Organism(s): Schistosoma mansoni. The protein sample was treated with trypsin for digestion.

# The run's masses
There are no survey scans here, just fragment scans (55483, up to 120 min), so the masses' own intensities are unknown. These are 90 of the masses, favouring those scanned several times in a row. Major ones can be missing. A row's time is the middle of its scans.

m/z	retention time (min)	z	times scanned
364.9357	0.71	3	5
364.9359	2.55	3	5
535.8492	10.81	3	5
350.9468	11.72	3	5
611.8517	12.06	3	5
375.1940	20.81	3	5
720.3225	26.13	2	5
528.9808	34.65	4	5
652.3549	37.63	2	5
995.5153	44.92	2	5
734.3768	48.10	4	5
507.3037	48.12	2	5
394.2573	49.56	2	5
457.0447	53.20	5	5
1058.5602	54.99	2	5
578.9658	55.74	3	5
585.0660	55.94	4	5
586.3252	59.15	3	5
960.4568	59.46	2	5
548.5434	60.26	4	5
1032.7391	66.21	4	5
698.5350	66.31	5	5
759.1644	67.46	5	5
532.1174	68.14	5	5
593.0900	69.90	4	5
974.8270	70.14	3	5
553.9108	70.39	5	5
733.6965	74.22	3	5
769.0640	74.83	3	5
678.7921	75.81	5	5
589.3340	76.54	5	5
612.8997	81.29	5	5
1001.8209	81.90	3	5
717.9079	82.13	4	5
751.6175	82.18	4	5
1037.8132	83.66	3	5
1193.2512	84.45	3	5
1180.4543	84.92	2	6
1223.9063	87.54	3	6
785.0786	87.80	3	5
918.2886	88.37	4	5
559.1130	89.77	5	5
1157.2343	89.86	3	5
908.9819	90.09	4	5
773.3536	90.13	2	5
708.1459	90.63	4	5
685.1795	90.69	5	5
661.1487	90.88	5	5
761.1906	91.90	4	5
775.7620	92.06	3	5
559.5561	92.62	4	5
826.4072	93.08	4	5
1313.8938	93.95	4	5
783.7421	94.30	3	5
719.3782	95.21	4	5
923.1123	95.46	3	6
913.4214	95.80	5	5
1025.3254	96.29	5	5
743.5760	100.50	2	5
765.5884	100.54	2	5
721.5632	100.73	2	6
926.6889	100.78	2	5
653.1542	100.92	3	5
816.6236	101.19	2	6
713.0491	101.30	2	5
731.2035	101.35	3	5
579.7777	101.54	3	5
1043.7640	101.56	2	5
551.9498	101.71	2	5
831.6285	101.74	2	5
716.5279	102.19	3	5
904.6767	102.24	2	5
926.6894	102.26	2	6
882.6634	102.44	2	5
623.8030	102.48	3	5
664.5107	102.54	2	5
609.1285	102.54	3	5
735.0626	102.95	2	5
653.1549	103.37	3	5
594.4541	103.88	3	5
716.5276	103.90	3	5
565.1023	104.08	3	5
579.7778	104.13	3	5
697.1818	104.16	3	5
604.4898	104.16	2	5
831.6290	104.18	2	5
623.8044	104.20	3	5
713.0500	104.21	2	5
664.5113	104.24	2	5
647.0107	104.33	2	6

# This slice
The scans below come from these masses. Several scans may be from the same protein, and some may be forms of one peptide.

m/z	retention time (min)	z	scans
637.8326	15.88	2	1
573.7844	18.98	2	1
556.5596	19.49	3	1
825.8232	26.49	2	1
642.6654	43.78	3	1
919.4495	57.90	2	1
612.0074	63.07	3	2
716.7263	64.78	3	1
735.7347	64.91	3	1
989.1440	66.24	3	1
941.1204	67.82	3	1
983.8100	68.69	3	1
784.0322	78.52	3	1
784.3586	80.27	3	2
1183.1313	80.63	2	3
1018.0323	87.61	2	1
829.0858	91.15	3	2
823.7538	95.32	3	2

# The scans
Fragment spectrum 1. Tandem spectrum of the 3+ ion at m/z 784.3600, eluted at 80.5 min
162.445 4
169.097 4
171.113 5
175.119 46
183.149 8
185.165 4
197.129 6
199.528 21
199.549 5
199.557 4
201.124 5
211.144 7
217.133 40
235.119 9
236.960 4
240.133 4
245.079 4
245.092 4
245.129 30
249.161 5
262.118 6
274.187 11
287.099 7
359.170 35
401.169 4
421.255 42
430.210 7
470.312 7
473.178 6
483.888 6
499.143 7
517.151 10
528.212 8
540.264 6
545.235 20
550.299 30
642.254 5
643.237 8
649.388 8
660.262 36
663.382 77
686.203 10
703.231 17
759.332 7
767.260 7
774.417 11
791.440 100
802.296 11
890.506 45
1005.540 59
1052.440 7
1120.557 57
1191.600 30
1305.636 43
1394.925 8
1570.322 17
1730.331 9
ID: DDN[Deamidated]GNWVPFNADDVQLEFVR
P(correct): 0.75
Not ruled out: DDNGN[Deamidated]WVPFNADDVQLEFVR (0.15)
Assigned peaks under the best match: 175.12 y1+, 274.19 y2+, 421.26 y3+, 550.30 y4+, 663.38 y5+, 791.44 y6+, 890.51 y7+, 1005.54 y8+, 1120.56 y9+, 1191.60 y10+, 1305.64 y11+, 517.15 b5+, 703.23 b6+, 802.30 b7+, 774.42 y6-NH3+, 499.14 b5-H2O+, 686.20 b6-NH3+, 197.13 internal VP, 217.13 internal PF-CO, 245.13 internal PF, 262.12 internal FN, 287.10 internal N[Deamidated]GN, 359.17 internal PFN, 401.17 internal ADDV, 430.21 internal PFNA, 473.18 internal N[Deamidated]GNW, 545.24 internal PFNAD, 660.26 internal PFNADD

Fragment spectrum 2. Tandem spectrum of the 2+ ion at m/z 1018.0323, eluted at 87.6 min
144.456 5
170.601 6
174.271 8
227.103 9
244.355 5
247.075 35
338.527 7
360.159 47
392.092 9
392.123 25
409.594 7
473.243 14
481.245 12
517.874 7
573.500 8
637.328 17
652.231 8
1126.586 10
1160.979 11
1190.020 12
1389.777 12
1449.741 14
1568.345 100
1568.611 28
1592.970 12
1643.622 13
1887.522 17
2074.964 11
ID: DMIILPEMIGSVVGVYNGK
P(correct): 0.90
Not ruled out: none close
Assigned peaks: 481.25 y4+, 637.33 y6+, 1449.74 y14+, 247.08 b2+, 360.16 b3+, 473.24 b4+

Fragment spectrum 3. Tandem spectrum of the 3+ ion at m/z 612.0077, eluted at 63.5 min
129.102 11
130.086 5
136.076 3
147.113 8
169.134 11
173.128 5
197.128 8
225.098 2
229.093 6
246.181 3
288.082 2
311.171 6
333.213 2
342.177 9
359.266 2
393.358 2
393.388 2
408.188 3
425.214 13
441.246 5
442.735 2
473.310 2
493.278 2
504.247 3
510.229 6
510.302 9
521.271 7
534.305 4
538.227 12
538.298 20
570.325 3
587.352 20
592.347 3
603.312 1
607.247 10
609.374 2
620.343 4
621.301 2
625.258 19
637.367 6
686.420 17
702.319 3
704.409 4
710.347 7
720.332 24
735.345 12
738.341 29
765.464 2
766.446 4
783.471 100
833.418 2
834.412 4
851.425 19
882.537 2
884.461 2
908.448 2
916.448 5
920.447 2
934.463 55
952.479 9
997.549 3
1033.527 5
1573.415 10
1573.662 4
ID: DDGLHSLITVPVNNLVK
P(correct): 0.99
Not ruled out: none close
Assigned peaks: 147.11 y1+, 246.18 y2+, 359.27 y3+, 473.31 y4+, 587.35 y5+, 686.42 y6+, 783.47 y7+, 882.54 y8+, 288.08 b3+, 538.23 b5+, 625.26 b6+, 738.34 b7+, 851.43 b8+, 952.48 b9+, 129.10 y1-H2O+, 130.09 y1-NH3+, 570.33 y5-NH3+, 766.45 y7-NH3+, 607.25 b6-H2O+, 720.33 b7-H2O+, 833.42 b8-H2O+, 934.46 b9-H2O+, 1033.53 b10-H2O+, 510.23 a5+, 710.35 a7+, 169.13 internal VP-CO, 197.13 internal VP, 225.10 internal HS, 229.09 internal NN, 311.17 internal PVN, 342.18 internal NNL, 425.21 internal PVNN, 441.25 internal VNNL, 538.30 internal PVNNL, 637.37 internal PVNNLV

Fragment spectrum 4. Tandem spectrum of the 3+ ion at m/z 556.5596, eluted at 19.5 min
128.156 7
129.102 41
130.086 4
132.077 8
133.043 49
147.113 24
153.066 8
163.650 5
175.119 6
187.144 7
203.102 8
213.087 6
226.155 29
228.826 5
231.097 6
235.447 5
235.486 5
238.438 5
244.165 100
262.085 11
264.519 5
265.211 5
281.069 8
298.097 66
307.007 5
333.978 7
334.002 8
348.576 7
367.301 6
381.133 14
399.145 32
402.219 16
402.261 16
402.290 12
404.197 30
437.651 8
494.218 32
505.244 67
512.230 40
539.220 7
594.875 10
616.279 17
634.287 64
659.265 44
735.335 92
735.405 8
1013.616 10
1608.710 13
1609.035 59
ID: C[Carbamidomethyl]HTIM[Oxidation]NC[Carbamidomethyl]TETC[Carbamidomethyl]PK
P(correct): 0.99
Not ruled out: none close
Assigned peaks: 147.11 y1+, 244.17 y2+, 404.20 y3+, 505.24 y4+, 634.29 y5+, 735.34 y6+, 298.10 b2+, 399.15 b3+, 512.23 b4+, 659.27 b5+, 129.10 y1-H2O+, 130.09 y1-NH3+, 226.16 y2-H2O+, 616.28 y5-H2O+, 381.13 b3-H2O+, 494.22 b4-H2O+, 133.04 a1+, 203.10 internal TE-CO, 213.09 internal TE-H2O, 231.10 internal TE, 262.09 internal M[Oxidation]N

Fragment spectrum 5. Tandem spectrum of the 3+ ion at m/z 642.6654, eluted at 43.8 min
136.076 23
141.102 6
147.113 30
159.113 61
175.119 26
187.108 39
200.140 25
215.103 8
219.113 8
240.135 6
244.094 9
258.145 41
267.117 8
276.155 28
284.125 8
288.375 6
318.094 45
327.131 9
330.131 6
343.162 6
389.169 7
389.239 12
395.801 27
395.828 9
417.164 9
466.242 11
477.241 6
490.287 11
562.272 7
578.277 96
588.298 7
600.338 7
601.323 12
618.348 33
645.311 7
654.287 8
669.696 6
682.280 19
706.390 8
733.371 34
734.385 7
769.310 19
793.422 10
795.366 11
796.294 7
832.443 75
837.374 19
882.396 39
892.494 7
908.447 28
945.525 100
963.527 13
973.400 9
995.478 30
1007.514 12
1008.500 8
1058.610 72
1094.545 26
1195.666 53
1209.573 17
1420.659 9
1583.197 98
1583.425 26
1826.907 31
ID: VSDDVSQHLIVDQTIEK
P(correct): 0.99
Not ruled out: none close
Assigned peaks: 147.11 y1+, 276.16 y2+, 389.24 y3+, 490.29 y4+, 618.35 y5+, 733.37 y6+, 832.44 y7+, 945.53 y8+, 1058.61 y9+, 1195.67 y10+, 1826.91 y16+, 187.11 b2+, 417.16 b4+, 1094.55 b10+, 258.15 y2-H2O+, 600.34 y5-H2O+, 601.32 y5-NH3+, 284.13 b3-H2O+, 159.11 a2+, 389.17 a4+, 215.10 internal DV, 244.09 internal DQ, 318.09 internal SDD, 330.13 internal DDV, 343.16 internal VDQ, 466.24 internal SQHL

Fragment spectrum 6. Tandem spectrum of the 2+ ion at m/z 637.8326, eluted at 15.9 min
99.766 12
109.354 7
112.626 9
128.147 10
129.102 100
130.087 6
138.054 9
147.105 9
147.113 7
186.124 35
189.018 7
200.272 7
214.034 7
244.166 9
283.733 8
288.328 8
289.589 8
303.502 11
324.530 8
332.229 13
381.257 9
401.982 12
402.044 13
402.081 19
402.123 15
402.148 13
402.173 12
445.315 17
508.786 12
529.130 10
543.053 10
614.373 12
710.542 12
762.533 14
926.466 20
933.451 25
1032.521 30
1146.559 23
ID: KNVDEEDIGKK
P(correct): 0.99
Not ruled out: none close
Assigned peaks: 147.11 y1+, 332.23 y3+, 445.32 y4+, 933.45 y8+, 1032.52 y9+, 1146.56 y10+, 129.10 y1-H2O+, 130.09 y1-NH3+

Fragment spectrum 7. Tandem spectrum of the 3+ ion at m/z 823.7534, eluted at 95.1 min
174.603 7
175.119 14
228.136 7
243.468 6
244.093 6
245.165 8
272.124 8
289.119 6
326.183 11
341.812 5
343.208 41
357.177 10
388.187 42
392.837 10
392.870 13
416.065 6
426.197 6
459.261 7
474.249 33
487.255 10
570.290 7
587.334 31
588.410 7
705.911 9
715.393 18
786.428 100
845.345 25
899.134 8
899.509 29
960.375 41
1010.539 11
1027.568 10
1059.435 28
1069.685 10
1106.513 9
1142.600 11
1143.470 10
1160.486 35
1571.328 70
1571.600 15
ID: GVDLDQLLDMNLDQIAQLMPAR
P(correct): 0.90
Not ruled out: none close
Assigned peaks: 175.12 y1+, 343.21 y3+, 474.25 y4+, 587.33 y5+, 715.39 y6+, 786.43 y7+, 899.51 y8+, 1027.57 y9+, 1142.60 y10+, 272.12 b3+, 326.18 y3-NH3+, 1010.54 y9-NH3+, 228.14 internal NL, 244.09 internal DQ, 357.18 internal LDQ

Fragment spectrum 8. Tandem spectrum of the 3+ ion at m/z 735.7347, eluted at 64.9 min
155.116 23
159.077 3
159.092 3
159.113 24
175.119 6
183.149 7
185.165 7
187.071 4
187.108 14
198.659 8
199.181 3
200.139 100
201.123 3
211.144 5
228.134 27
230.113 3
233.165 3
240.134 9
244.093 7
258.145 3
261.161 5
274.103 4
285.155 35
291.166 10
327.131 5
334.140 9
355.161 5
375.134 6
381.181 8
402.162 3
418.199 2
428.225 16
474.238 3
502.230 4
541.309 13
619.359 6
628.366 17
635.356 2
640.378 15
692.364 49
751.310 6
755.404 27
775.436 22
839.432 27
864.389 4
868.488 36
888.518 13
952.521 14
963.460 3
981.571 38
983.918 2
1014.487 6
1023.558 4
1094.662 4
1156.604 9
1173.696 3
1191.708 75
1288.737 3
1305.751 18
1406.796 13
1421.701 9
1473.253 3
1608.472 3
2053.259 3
ID: [Carbamidomethyl]-GIGISADQTNPLLIDVLHGSK
P(correct): 0.70
Not ruled out: none close
Assigned peaks: 291.17 y3+, 428.23 y4+, 541.31 y5+, 640.38 y6+, 755.40 y7+, 868.49 y8+, 981.57 y9+, 1094.66 y10+, 1191.71 y11+, 1305.75 y12+, 1406.80 y13+, 228.13 b2+, 285.16 b3+, 1014.49 b10+, 1173.70 y11-H2O+, 200.14 a2+, 159.08 internal SA, 183.15 internal PL-CO, 187.07 internal AD, 201.12 internal IS, 211.14 internal PL, 230.11 internal QT, 240.13 internal GIS-H2O, 244.09 internal DQ, 258.15 internal GIS, 274.10 internal SAD, 402.16 internal SADQ

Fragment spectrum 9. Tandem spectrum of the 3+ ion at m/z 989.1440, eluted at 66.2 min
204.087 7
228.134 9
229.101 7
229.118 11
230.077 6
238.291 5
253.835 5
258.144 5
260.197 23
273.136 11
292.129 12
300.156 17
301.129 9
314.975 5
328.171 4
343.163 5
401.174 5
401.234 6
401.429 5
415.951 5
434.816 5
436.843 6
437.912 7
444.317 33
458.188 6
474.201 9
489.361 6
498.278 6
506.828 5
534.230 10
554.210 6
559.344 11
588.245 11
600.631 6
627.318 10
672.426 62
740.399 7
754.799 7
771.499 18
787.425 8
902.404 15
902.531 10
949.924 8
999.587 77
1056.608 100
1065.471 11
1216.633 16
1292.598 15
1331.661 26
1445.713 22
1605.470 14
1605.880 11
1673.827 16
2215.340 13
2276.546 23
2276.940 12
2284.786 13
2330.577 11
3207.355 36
ID: GEKPTM[Oxidation]QNYQVDLNDC[Carbamidomethyl]GPMVLDALIK
P(correct): 0.99
Not ruled out: none close
Assigned peaks: 260.20 y2+, 444.32 y4+, 559.34 y5+, 672.43 y6+, 771.50 y7+, 902.53 y8+, 999.59 y9+, 1056.61 y10+, 1216.63 y11+, 1331.66 y12+, 1445.71 y13+, 1673.83 y15+, 902.40 b8+, 1065.47 b9+, 1292.60 b11+, 2276.94 b20-NH3+, 228.13 internal QV, 229.10 internal PM, 229.12 internal DL, 230.08 internal ND, 258.14 internal EK, 292.13 internal YQ, 300.16 internal LDA, 328.17 internal PMV, 343.16 internal QVD, 458.19 internal DLND, 474.20 internal PTM[Oxidation]Q, 534.23 internal QNYQ, 588.25 internal PTM[Oxidation]QN, 627.32 internal PMVLDA

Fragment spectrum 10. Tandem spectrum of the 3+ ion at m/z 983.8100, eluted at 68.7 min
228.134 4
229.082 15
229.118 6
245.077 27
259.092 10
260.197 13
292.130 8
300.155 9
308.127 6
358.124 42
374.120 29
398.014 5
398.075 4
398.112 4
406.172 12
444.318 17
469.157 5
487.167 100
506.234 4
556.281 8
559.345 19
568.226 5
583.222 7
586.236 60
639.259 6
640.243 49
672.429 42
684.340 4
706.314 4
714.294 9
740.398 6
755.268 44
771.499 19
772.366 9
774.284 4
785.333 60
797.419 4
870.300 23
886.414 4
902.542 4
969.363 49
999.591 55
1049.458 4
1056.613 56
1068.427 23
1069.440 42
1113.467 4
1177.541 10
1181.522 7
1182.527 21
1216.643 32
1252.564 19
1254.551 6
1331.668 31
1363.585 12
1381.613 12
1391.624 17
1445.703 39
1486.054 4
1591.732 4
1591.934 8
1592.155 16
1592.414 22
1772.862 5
Relative to scan 9, the neutral mass is about 16.00 Da lighter. Shared peaks include scan 9's y6+, y7+, y8+, y9+, y10+, y11+, y12+ and y13+. Shifted by that mass: scan 9's b8+ to 886.41.
ID: GEKPTMQNYQVDLNDC[Carbamidomethyl]GPMVLDALIK
P(correct): 0.99
Not ruled out: none close
Assigned peaks: 260.20 y2+, 444.32 y4+, 559.35 y5+, 672.43 y6+, 771.50 y7+, 902.54 y8+, 999.59 y9+, 1056.61 y10+, 1216.64 y11+, 1331.67 y12+, 1445.70 y13+, 772.37 b7+, 886.41 b8+, 1177.54 b10+, 1391.62 b12+, 300.16 internal LDA, 406.17 internal QNY, 556.28 internal PMVLD

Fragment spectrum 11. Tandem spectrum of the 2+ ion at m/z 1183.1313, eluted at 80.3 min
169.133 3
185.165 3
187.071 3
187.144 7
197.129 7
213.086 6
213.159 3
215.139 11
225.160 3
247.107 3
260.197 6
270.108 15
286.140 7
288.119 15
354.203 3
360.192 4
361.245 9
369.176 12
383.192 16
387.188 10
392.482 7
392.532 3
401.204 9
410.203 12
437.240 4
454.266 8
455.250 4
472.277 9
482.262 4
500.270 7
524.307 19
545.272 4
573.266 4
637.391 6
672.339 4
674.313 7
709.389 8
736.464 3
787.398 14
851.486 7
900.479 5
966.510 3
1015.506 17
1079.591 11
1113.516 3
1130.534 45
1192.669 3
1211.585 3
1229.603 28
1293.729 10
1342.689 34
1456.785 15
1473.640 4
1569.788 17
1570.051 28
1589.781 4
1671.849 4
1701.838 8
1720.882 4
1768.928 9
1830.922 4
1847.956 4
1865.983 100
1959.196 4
ID: unidentified

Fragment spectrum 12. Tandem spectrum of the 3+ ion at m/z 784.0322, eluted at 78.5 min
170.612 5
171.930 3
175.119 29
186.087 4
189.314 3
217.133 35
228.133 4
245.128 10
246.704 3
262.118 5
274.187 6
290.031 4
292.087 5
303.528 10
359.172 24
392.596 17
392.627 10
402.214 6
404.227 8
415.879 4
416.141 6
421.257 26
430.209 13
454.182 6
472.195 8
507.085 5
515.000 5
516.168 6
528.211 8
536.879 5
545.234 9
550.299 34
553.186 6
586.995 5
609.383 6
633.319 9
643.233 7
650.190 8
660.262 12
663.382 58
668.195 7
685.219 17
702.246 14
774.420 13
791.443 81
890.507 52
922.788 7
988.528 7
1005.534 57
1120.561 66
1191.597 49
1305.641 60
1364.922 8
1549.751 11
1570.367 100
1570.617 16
ID: DDNGNWVPFNADDVQLEFVR
P(correct): 0.99
Not ruled out: none close
Assigned peaks: 175.12 y1+, 274.19 y2+, 421.26 y3+, 550.30 y4+, 663.38 y5+, 791.44 y6+, 890.51 y7+, 1005.53 y8+, 1120.56 y9+, 1191.60 y10+, 1305.64 y11+, 1549.75 y13+, 516.17 b5+, 702.25 b6+, 404.23 y3-NH3+, 774.42 y6-NH3+, 685.22 b6-NH3+, 186.09 internal NA, 217.13 internal PF-CO, 228.13 internal VQ, 245.13 internal PF, 262.12 internal FN, 359.17 internal PFN, 416.14 internal NADD, 430.21 internal PFNA, 472.20 internal NGNW, 545.23 internal PFNAD, 660.26 internal PFNADD

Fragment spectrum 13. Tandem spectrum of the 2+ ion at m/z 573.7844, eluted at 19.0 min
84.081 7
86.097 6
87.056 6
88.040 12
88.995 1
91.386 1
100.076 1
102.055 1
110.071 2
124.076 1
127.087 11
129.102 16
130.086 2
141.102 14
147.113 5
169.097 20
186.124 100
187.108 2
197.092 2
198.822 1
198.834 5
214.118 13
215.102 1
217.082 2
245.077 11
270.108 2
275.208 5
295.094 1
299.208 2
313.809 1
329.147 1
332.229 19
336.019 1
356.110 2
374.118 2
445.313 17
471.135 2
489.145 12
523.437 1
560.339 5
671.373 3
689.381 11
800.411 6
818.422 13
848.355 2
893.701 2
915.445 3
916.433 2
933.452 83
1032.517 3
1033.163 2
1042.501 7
Relative to scan 6, the neutral mass is about 128.10 Da lighter. Recurring here: that scan's y1+, y3+, y4+, y8+ and y9+.
ID: NVDEEDIGKK
P(correct): 0.99
Not ruled out: none close
Assigned peaks: 147.11 y1+, 275.21 y2+, 332.23 y3+, 445.31 y4+, 560.34 y5+, 689.38 y6+, 818.42 y7+, 933.45 y8+, 1032.52 y9+, 214.12 b2+, 329.15 b3+, 129.10 y1-H2O+, 130.09 y1-NH3+, 671.37 y6-H2O+, 800.41 y7-H2O+, 915.45 y8-H2O+, 916.43 y8-NH3+, 197.09 b2-NH3+, 87.06 a1+, 186.12 a2+, 187.11 internal VD-CO, 215.10 internal VD, 217.08 internal DE-CO, 245.08 internal DE, 299.21 internal IGK, 356.11 internal DEE-H2O, 374.12 internal DEE, 489.15 internal DEED, 84.08 immonium K-NH3, 86.10 immonium L/I, 88.04 immonium D, 102.06 immonium E

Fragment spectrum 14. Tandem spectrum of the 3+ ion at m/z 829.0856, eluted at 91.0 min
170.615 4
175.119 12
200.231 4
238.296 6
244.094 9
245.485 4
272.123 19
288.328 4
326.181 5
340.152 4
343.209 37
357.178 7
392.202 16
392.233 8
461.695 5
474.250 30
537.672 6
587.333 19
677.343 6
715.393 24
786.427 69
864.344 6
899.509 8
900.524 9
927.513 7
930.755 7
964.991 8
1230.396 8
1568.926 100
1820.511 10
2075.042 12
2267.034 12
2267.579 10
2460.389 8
Against scan 7, this peptide measures about 16.00 Da heavier. The peaks in common include that scan's b3+, y1+, y3+, y4+, y5+, y6+, y7+ and y8+.
ID: GVDLDQLLDM[Oxidation]NLDQIAQLMPAR
P(correct): 0.90
Not ruled out: none close
Assigned peaks: 175.12 y1+, 343.21 y3+, 474.25 y4+, 587.33 y5+, 715.39 y6+, 786.43 y7+, 899.51 y8+, 272.12 b3+, 326.18 y3-NH3+, 244.09 internal DQ, 357.18 internal LDQ

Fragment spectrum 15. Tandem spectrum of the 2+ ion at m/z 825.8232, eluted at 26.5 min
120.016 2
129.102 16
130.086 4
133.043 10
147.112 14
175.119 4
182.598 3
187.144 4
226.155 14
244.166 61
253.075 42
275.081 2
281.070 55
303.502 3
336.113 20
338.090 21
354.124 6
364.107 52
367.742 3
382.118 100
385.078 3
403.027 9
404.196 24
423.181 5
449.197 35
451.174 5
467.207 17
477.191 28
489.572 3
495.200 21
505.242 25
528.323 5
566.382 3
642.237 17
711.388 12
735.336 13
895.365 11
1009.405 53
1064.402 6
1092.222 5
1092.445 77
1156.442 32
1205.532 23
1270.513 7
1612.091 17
Relative to scan 4, this peptide measures about 17.03 Da lighter. Recurring here: scan 4's y1+, y2+, y3+, y4+ and y6+. Shifted by that mass: scan 4's b2+ to 281.07, b3+ to 382.12, b4+ to 495.20, b5+ to 642.24.
ID: C[Pyro-carbamidomethyl]HTIM[Oxidation]NC[Carbamidomethyl]TETC[Carbamidomethyl]PK
P(correct): 0.75
Not ruled out: none close
Assigned peaks: 147.11 y1+, 244.17 y2+, 404.20 y3+, 505.24 y4+, 735.34 y6+, 895.37 y7+, 1009.41 y8+, 1156.44 y9+, 281.07 b2+, 382.12 b3+, 495.20 b4+, 642.24 b5+, 129.10 y1-H2O+, 130.09 y1-NH3+, 226.16 y2-H2O+, 1092.45 y9-CH4SO+, 1205.53 y10-CH4SO+, 364.11 b3-H2O+, 477.19 b4-H2O+, 253.08 a2+, 354.12 a3+, 467.21 a4+, 275.08 internal NC[Carbamidomethyl], 133.04 immonium C(cam)

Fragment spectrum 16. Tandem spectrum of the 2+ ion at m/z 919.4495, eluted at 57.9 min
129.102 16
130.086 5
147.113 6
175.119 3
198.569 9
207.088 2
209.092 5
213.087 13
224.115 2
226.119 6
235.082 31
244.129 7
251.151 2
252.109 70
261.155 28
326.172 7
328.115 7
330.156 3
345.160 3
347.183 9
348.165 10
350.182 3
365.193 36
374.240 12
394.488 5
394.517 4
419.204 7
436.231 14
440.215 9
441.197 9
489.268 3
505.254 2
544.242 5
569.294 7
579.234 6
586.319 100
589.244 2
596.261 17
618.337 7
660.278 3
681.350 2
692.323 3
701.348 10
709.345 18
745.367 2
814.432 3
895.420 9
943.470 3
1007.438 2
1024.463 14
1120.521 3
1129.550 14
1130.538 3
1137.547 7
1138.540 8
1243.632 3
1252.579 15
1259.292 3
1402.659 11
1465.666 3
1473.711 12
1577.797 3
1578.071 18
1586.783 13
ID: NHLAC[Carbamidomethyl]IWEIDPDINK
P(correct): 0.99
Not ruled out: none close
Assigned peaks: 147.11 y1+, 261.16 y2+, 374.24 y3+, 489.27 y4+, 586.32 y5+, 701.35 y6+, 814.43 y7+, 943.47 y8+, 1129.55 y9+, 1402.66 y11+, 1473.71 y12+, 1586.78 y13+, 252.11 b2+, 365.19 b3+, 436.23 b4+, 596.26 b5+, 709.35 b6+, 895.42 b7+, 1024.46 b8+, 1137.55 b9+, 1252.58 b10+, 129.10 y1-H2O+, 130.09 y1-NH3+, 244.13 y2-NH3+, 569.29 y5-NH3+, 235.08 b2-NH3+, 347.18 b3-H2O+, 348.17 b3-NH3+, 419.20 b4-NH3+, 579.23 b5-NH3+, 692.32 b6-NH3+, 1007.44 b8-NH3+, 1120.52 b9-NH3+, 224.12 a2+, 681.35 a6+, 213.09 internal DP, 251.15 internal HL, 326.17 internal IDP, 328.12 internal DPD, 345.16 internal LAC[Carbamidomethyl], 440.22 internal PDIN, 441.20 internal IDPD, 544.24 internal WEID, 589.24 internal C[Carbamidomethyl]IWE

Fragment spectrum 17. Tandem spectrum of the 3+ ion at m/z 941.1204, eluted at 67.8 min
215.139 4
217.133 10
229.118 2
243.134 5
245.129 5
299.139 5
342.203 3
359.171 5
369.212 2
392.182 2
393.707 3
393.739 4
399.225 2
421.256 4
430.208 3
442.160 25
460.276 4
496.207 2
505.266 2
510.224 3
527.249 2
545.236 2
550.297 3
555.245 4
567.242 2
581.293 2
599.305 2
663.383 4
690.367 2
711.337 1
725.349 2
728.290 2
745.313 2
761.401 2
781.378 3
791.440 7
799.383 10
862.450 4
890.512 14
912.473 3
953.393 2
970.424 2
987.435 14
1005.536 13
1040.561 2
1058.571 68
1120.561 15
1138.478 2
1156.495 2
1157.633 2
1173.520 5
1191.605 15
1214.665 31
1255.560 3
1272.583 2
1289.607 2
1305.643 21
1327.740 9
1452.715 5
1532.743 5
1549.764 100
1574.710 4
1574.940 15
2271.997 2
Compared with scan 12, this peptide measures about 471.26 Da heavier. Recurring here: that scan's y5+, y6+, y7+, y8+, y9+, y10+, y11+ and y13+. Shifted by that mass: that scan's b5+ to 987.44 (b9+ here), b6+ to 1173.52 (b10+ here).
ID: IETKDDNGNWVPFNADDVQLEFVR
P(correct): 0.99
Not ruled out: none close
Assigned peaks: 421.26 y3+, 550.30 y4+, 663.38 y5+, 791.44 y6+, 890.51 y7+, 1005.54 y8+, 1120.56 y9+, 1191.61 y10+, 1305.64 y11+, 1452.72 y12+, 1549.76 y13+, 243.13 b2+, 987.44 b9+, 1173.52 b10+, 1272.58 b11+, 1532.74 y13-NH3+, 970.42 b9-NH3+, 1156.50 b10-NH3+, 1255.56 b11-NH3+, 215.14 a2+, 217.13 internal PF-CO, 245.13 internal PF, 359.17 internal PFN, 430.21 internal PFNA, 545.24 internal PFNAD
Probably co-isolated: YYDLLGVPVTATEAEIK, charge 2, m/z 941.50; its peaks: 442.16 b3+, 460.28 y4+, 555.25 b4+, 690.37 y6+, 725.35 b6+, 761.40 y7+, 862.45 y8+, 1058.57 y10+, 1214.67 y12+, 1327.74 y13+

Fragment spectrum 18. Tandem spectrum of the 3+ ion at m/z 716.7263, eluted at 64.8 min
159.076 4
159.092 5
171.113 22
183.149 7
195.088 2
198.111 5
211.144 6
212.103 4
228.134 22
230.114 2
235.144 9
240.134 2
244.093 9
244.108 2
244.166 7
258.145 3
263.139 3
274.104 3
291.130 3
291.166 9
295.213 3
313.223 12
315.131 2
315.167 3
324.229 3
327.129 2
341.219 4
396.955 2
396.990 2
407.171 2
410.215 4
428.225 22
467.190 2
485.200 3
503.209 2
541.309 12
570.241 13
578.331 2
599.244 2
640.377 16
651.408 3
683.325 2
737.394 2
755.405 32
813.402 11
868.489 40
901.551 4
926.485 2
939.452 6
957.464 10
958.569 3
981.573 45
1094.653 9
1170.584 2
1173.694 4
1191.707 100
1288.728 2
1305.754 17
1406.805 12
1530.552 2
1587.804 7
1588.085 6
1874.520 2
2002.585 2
ID: GIGISADQTNPLLIDVLHGSK
P(correct): 0.99
Not ruled out: none close
Assigned peaks: 291.17 y3+, 428.23 y4+, 541.31 y5+, 640.38 y6+, 755.41 y7+, 868.49 y8+, 981.57 y9+, 1094.65 y10+, 1191.71 y11+, 1305.75 y12+, 1406.81 y13+, 171.11 b2+, 228.13 b3+, 341.22 b4+, 957.46 b10+, 410.22 y4-H2O+, 737.39 y7-H2O+, 1173.69 y11-H2O+, 1288.73 y12-NH3+, 939.45 b10-H2O+, 313.22 a4+, 159.08 internal SA, 183.15 internal PL-CO, 195.09 internal HG, 211.14 internal PL, 212.10 internal NP, 230.11 internal QT, 240.13 internal GIS-H2O, 244.09 internal DQ, 258.15 internal GIS, 274.10 internal SAD, 315.13 internal ADQ, 324.23 internal PLL, 651.41 internal PLLIDV

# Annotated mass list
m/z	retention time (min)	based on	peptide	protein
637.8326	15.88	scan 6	KNVDEEDIGKK	Succinate dehydrogenase [ubiquinone] iron-sulfur subunit, mitochondrial (A0A5K4EI03)
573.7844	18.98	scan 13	NVDEEDIGKK	Succinate dehydrogenase [ubiquinone] iron-sulfur subunit, mitochondrial (A0A5K4EI03)
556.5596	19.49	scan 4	C[Carbamidomethyl]HTIM[Oxidation]NC[Carbamidomethyl]TETC[Carbamidomethyl]PK	Succinate dehydrogenase [ubiquinone] iron-sulfur subunit, mitochondrial (A0A5K4EI03)
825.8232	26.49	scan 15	C[Pyro-carbamidomethyl]HTIM[Oxidation]NC[Carbamidomethyl]TETC[Carbamidomethyl]PK (uncertain)	Succinate dehydrogenase [ubiquinone] iron-sulfur subunit, mitochondrial (A0A5K4EI03), if the peptide is right
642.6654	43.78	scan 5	VSDDVSQHLIVDQTIEK	Cell polarity protein (A0A3Q0KF97)
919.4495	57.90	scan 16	NHLAC[Carbamidomethyl]IWEIDPDINK	Succinate dehydrogenase [ubiquinone] iron-sulfur subunit, mitochondrial (A0A5K4EI03)
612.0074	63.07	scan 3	DDGLHSLITVPVNNLVK	Dolichyl-diphosphooligosaccharide--protein glycosyltransferase 48 kDa subunit (G4V7R9)
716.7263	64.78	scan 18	GIGISADQTNPLLIDVLHGSK	Dolichyl-diphosphooligosaccharide--protein glycosyltransferase 48 kDa subunit (G4V7R9)
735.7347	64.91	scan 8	[Carbamidomethyl]-GIGISADQTNPLLIDVLHGSK (uncertain)	Dolichyl-diphosphooligosaccharide--protein glycosyltransferase 48 kDa subunit (G4V7R9), if the peptide is right
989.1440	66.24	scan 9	GEKPTM[Oxidation]QNYQVDLNDC[Carbamidomethyl]GPMVLDALIK	Succinate dehydrogenase [ubiquinone] iron-sulfur subunit, mitochondrial (A0A5K4EI03)
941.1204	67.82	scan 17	IETKDDNGNWVPFNADDVQLEFVR	Dolichyl-diphosphooligosaccharide--protein glycosyltransferase 48 kDa subunit (G4V7R9)
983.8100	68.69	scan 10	GEKPTMQNYQVDLNDC[Carbamidomethyl]GPMVLDALIK	Succinate dehydrogenase [ubiquinone] iron-sulfur subunit, mitochondrial (A0A5K4EI03)
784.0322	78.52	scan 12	DDNGNWVPFNADDVQLEFVR	Dolichyl-diphosphooligosaccharide--protein glycosyltransferase 48 kDa subunit (G4V7R9)
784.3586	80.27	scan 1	DDN[Deamidated]GNWVPFNADDVQLEFVR (site uncertain)	Dolichyl-diphosphooligosaccharide--protein glycosyltransferase 48 kDa subunit (G4V7R9)
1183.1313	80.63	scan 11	unknown	-
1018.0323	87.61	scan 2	DMIILPEMIGSVVGVYNGK	40S ribosomal protein S15 (G4VJN9)
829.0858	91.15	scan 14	GVDLDQLLDM[Oxidation]NLDQIAQLMPAR	40S ribosomal protein S15 (G4VJN9)
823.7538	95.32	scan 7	GVDLDQLLDMNLDQIAQLMPAR	40S ribosomal protein S15 (G4VJN9)

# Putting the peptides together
- Scans 1, 3, 12, 17 and 18: 4 peptides of Dolichyl-diphosphooligosaccharide--protein glycosyltransferase 48 kDa subunit (G4V7R9). These scans cover residues 143-159, 176-196 and 311-334 of its 432 residues. Scan 8 may belong here too.
- Scans 2, 7 and 14: 2 peptides of 40S ribosomal protein S15 (G4VJN9). These scans cover residues 19-40 and 82-100 of its 145 residues.
- Scans 4, 6, 9, 10, 13 and 16: 5 peptides of Succinate dehydrogenase [ubiquinone] iron-sulfur subunit, mitochondrial (A0A5K4EI03). These scans cover residues 15-40, 71-85, 122-132 and 207-219 of its 250 residues. Scan 15 may belong here too.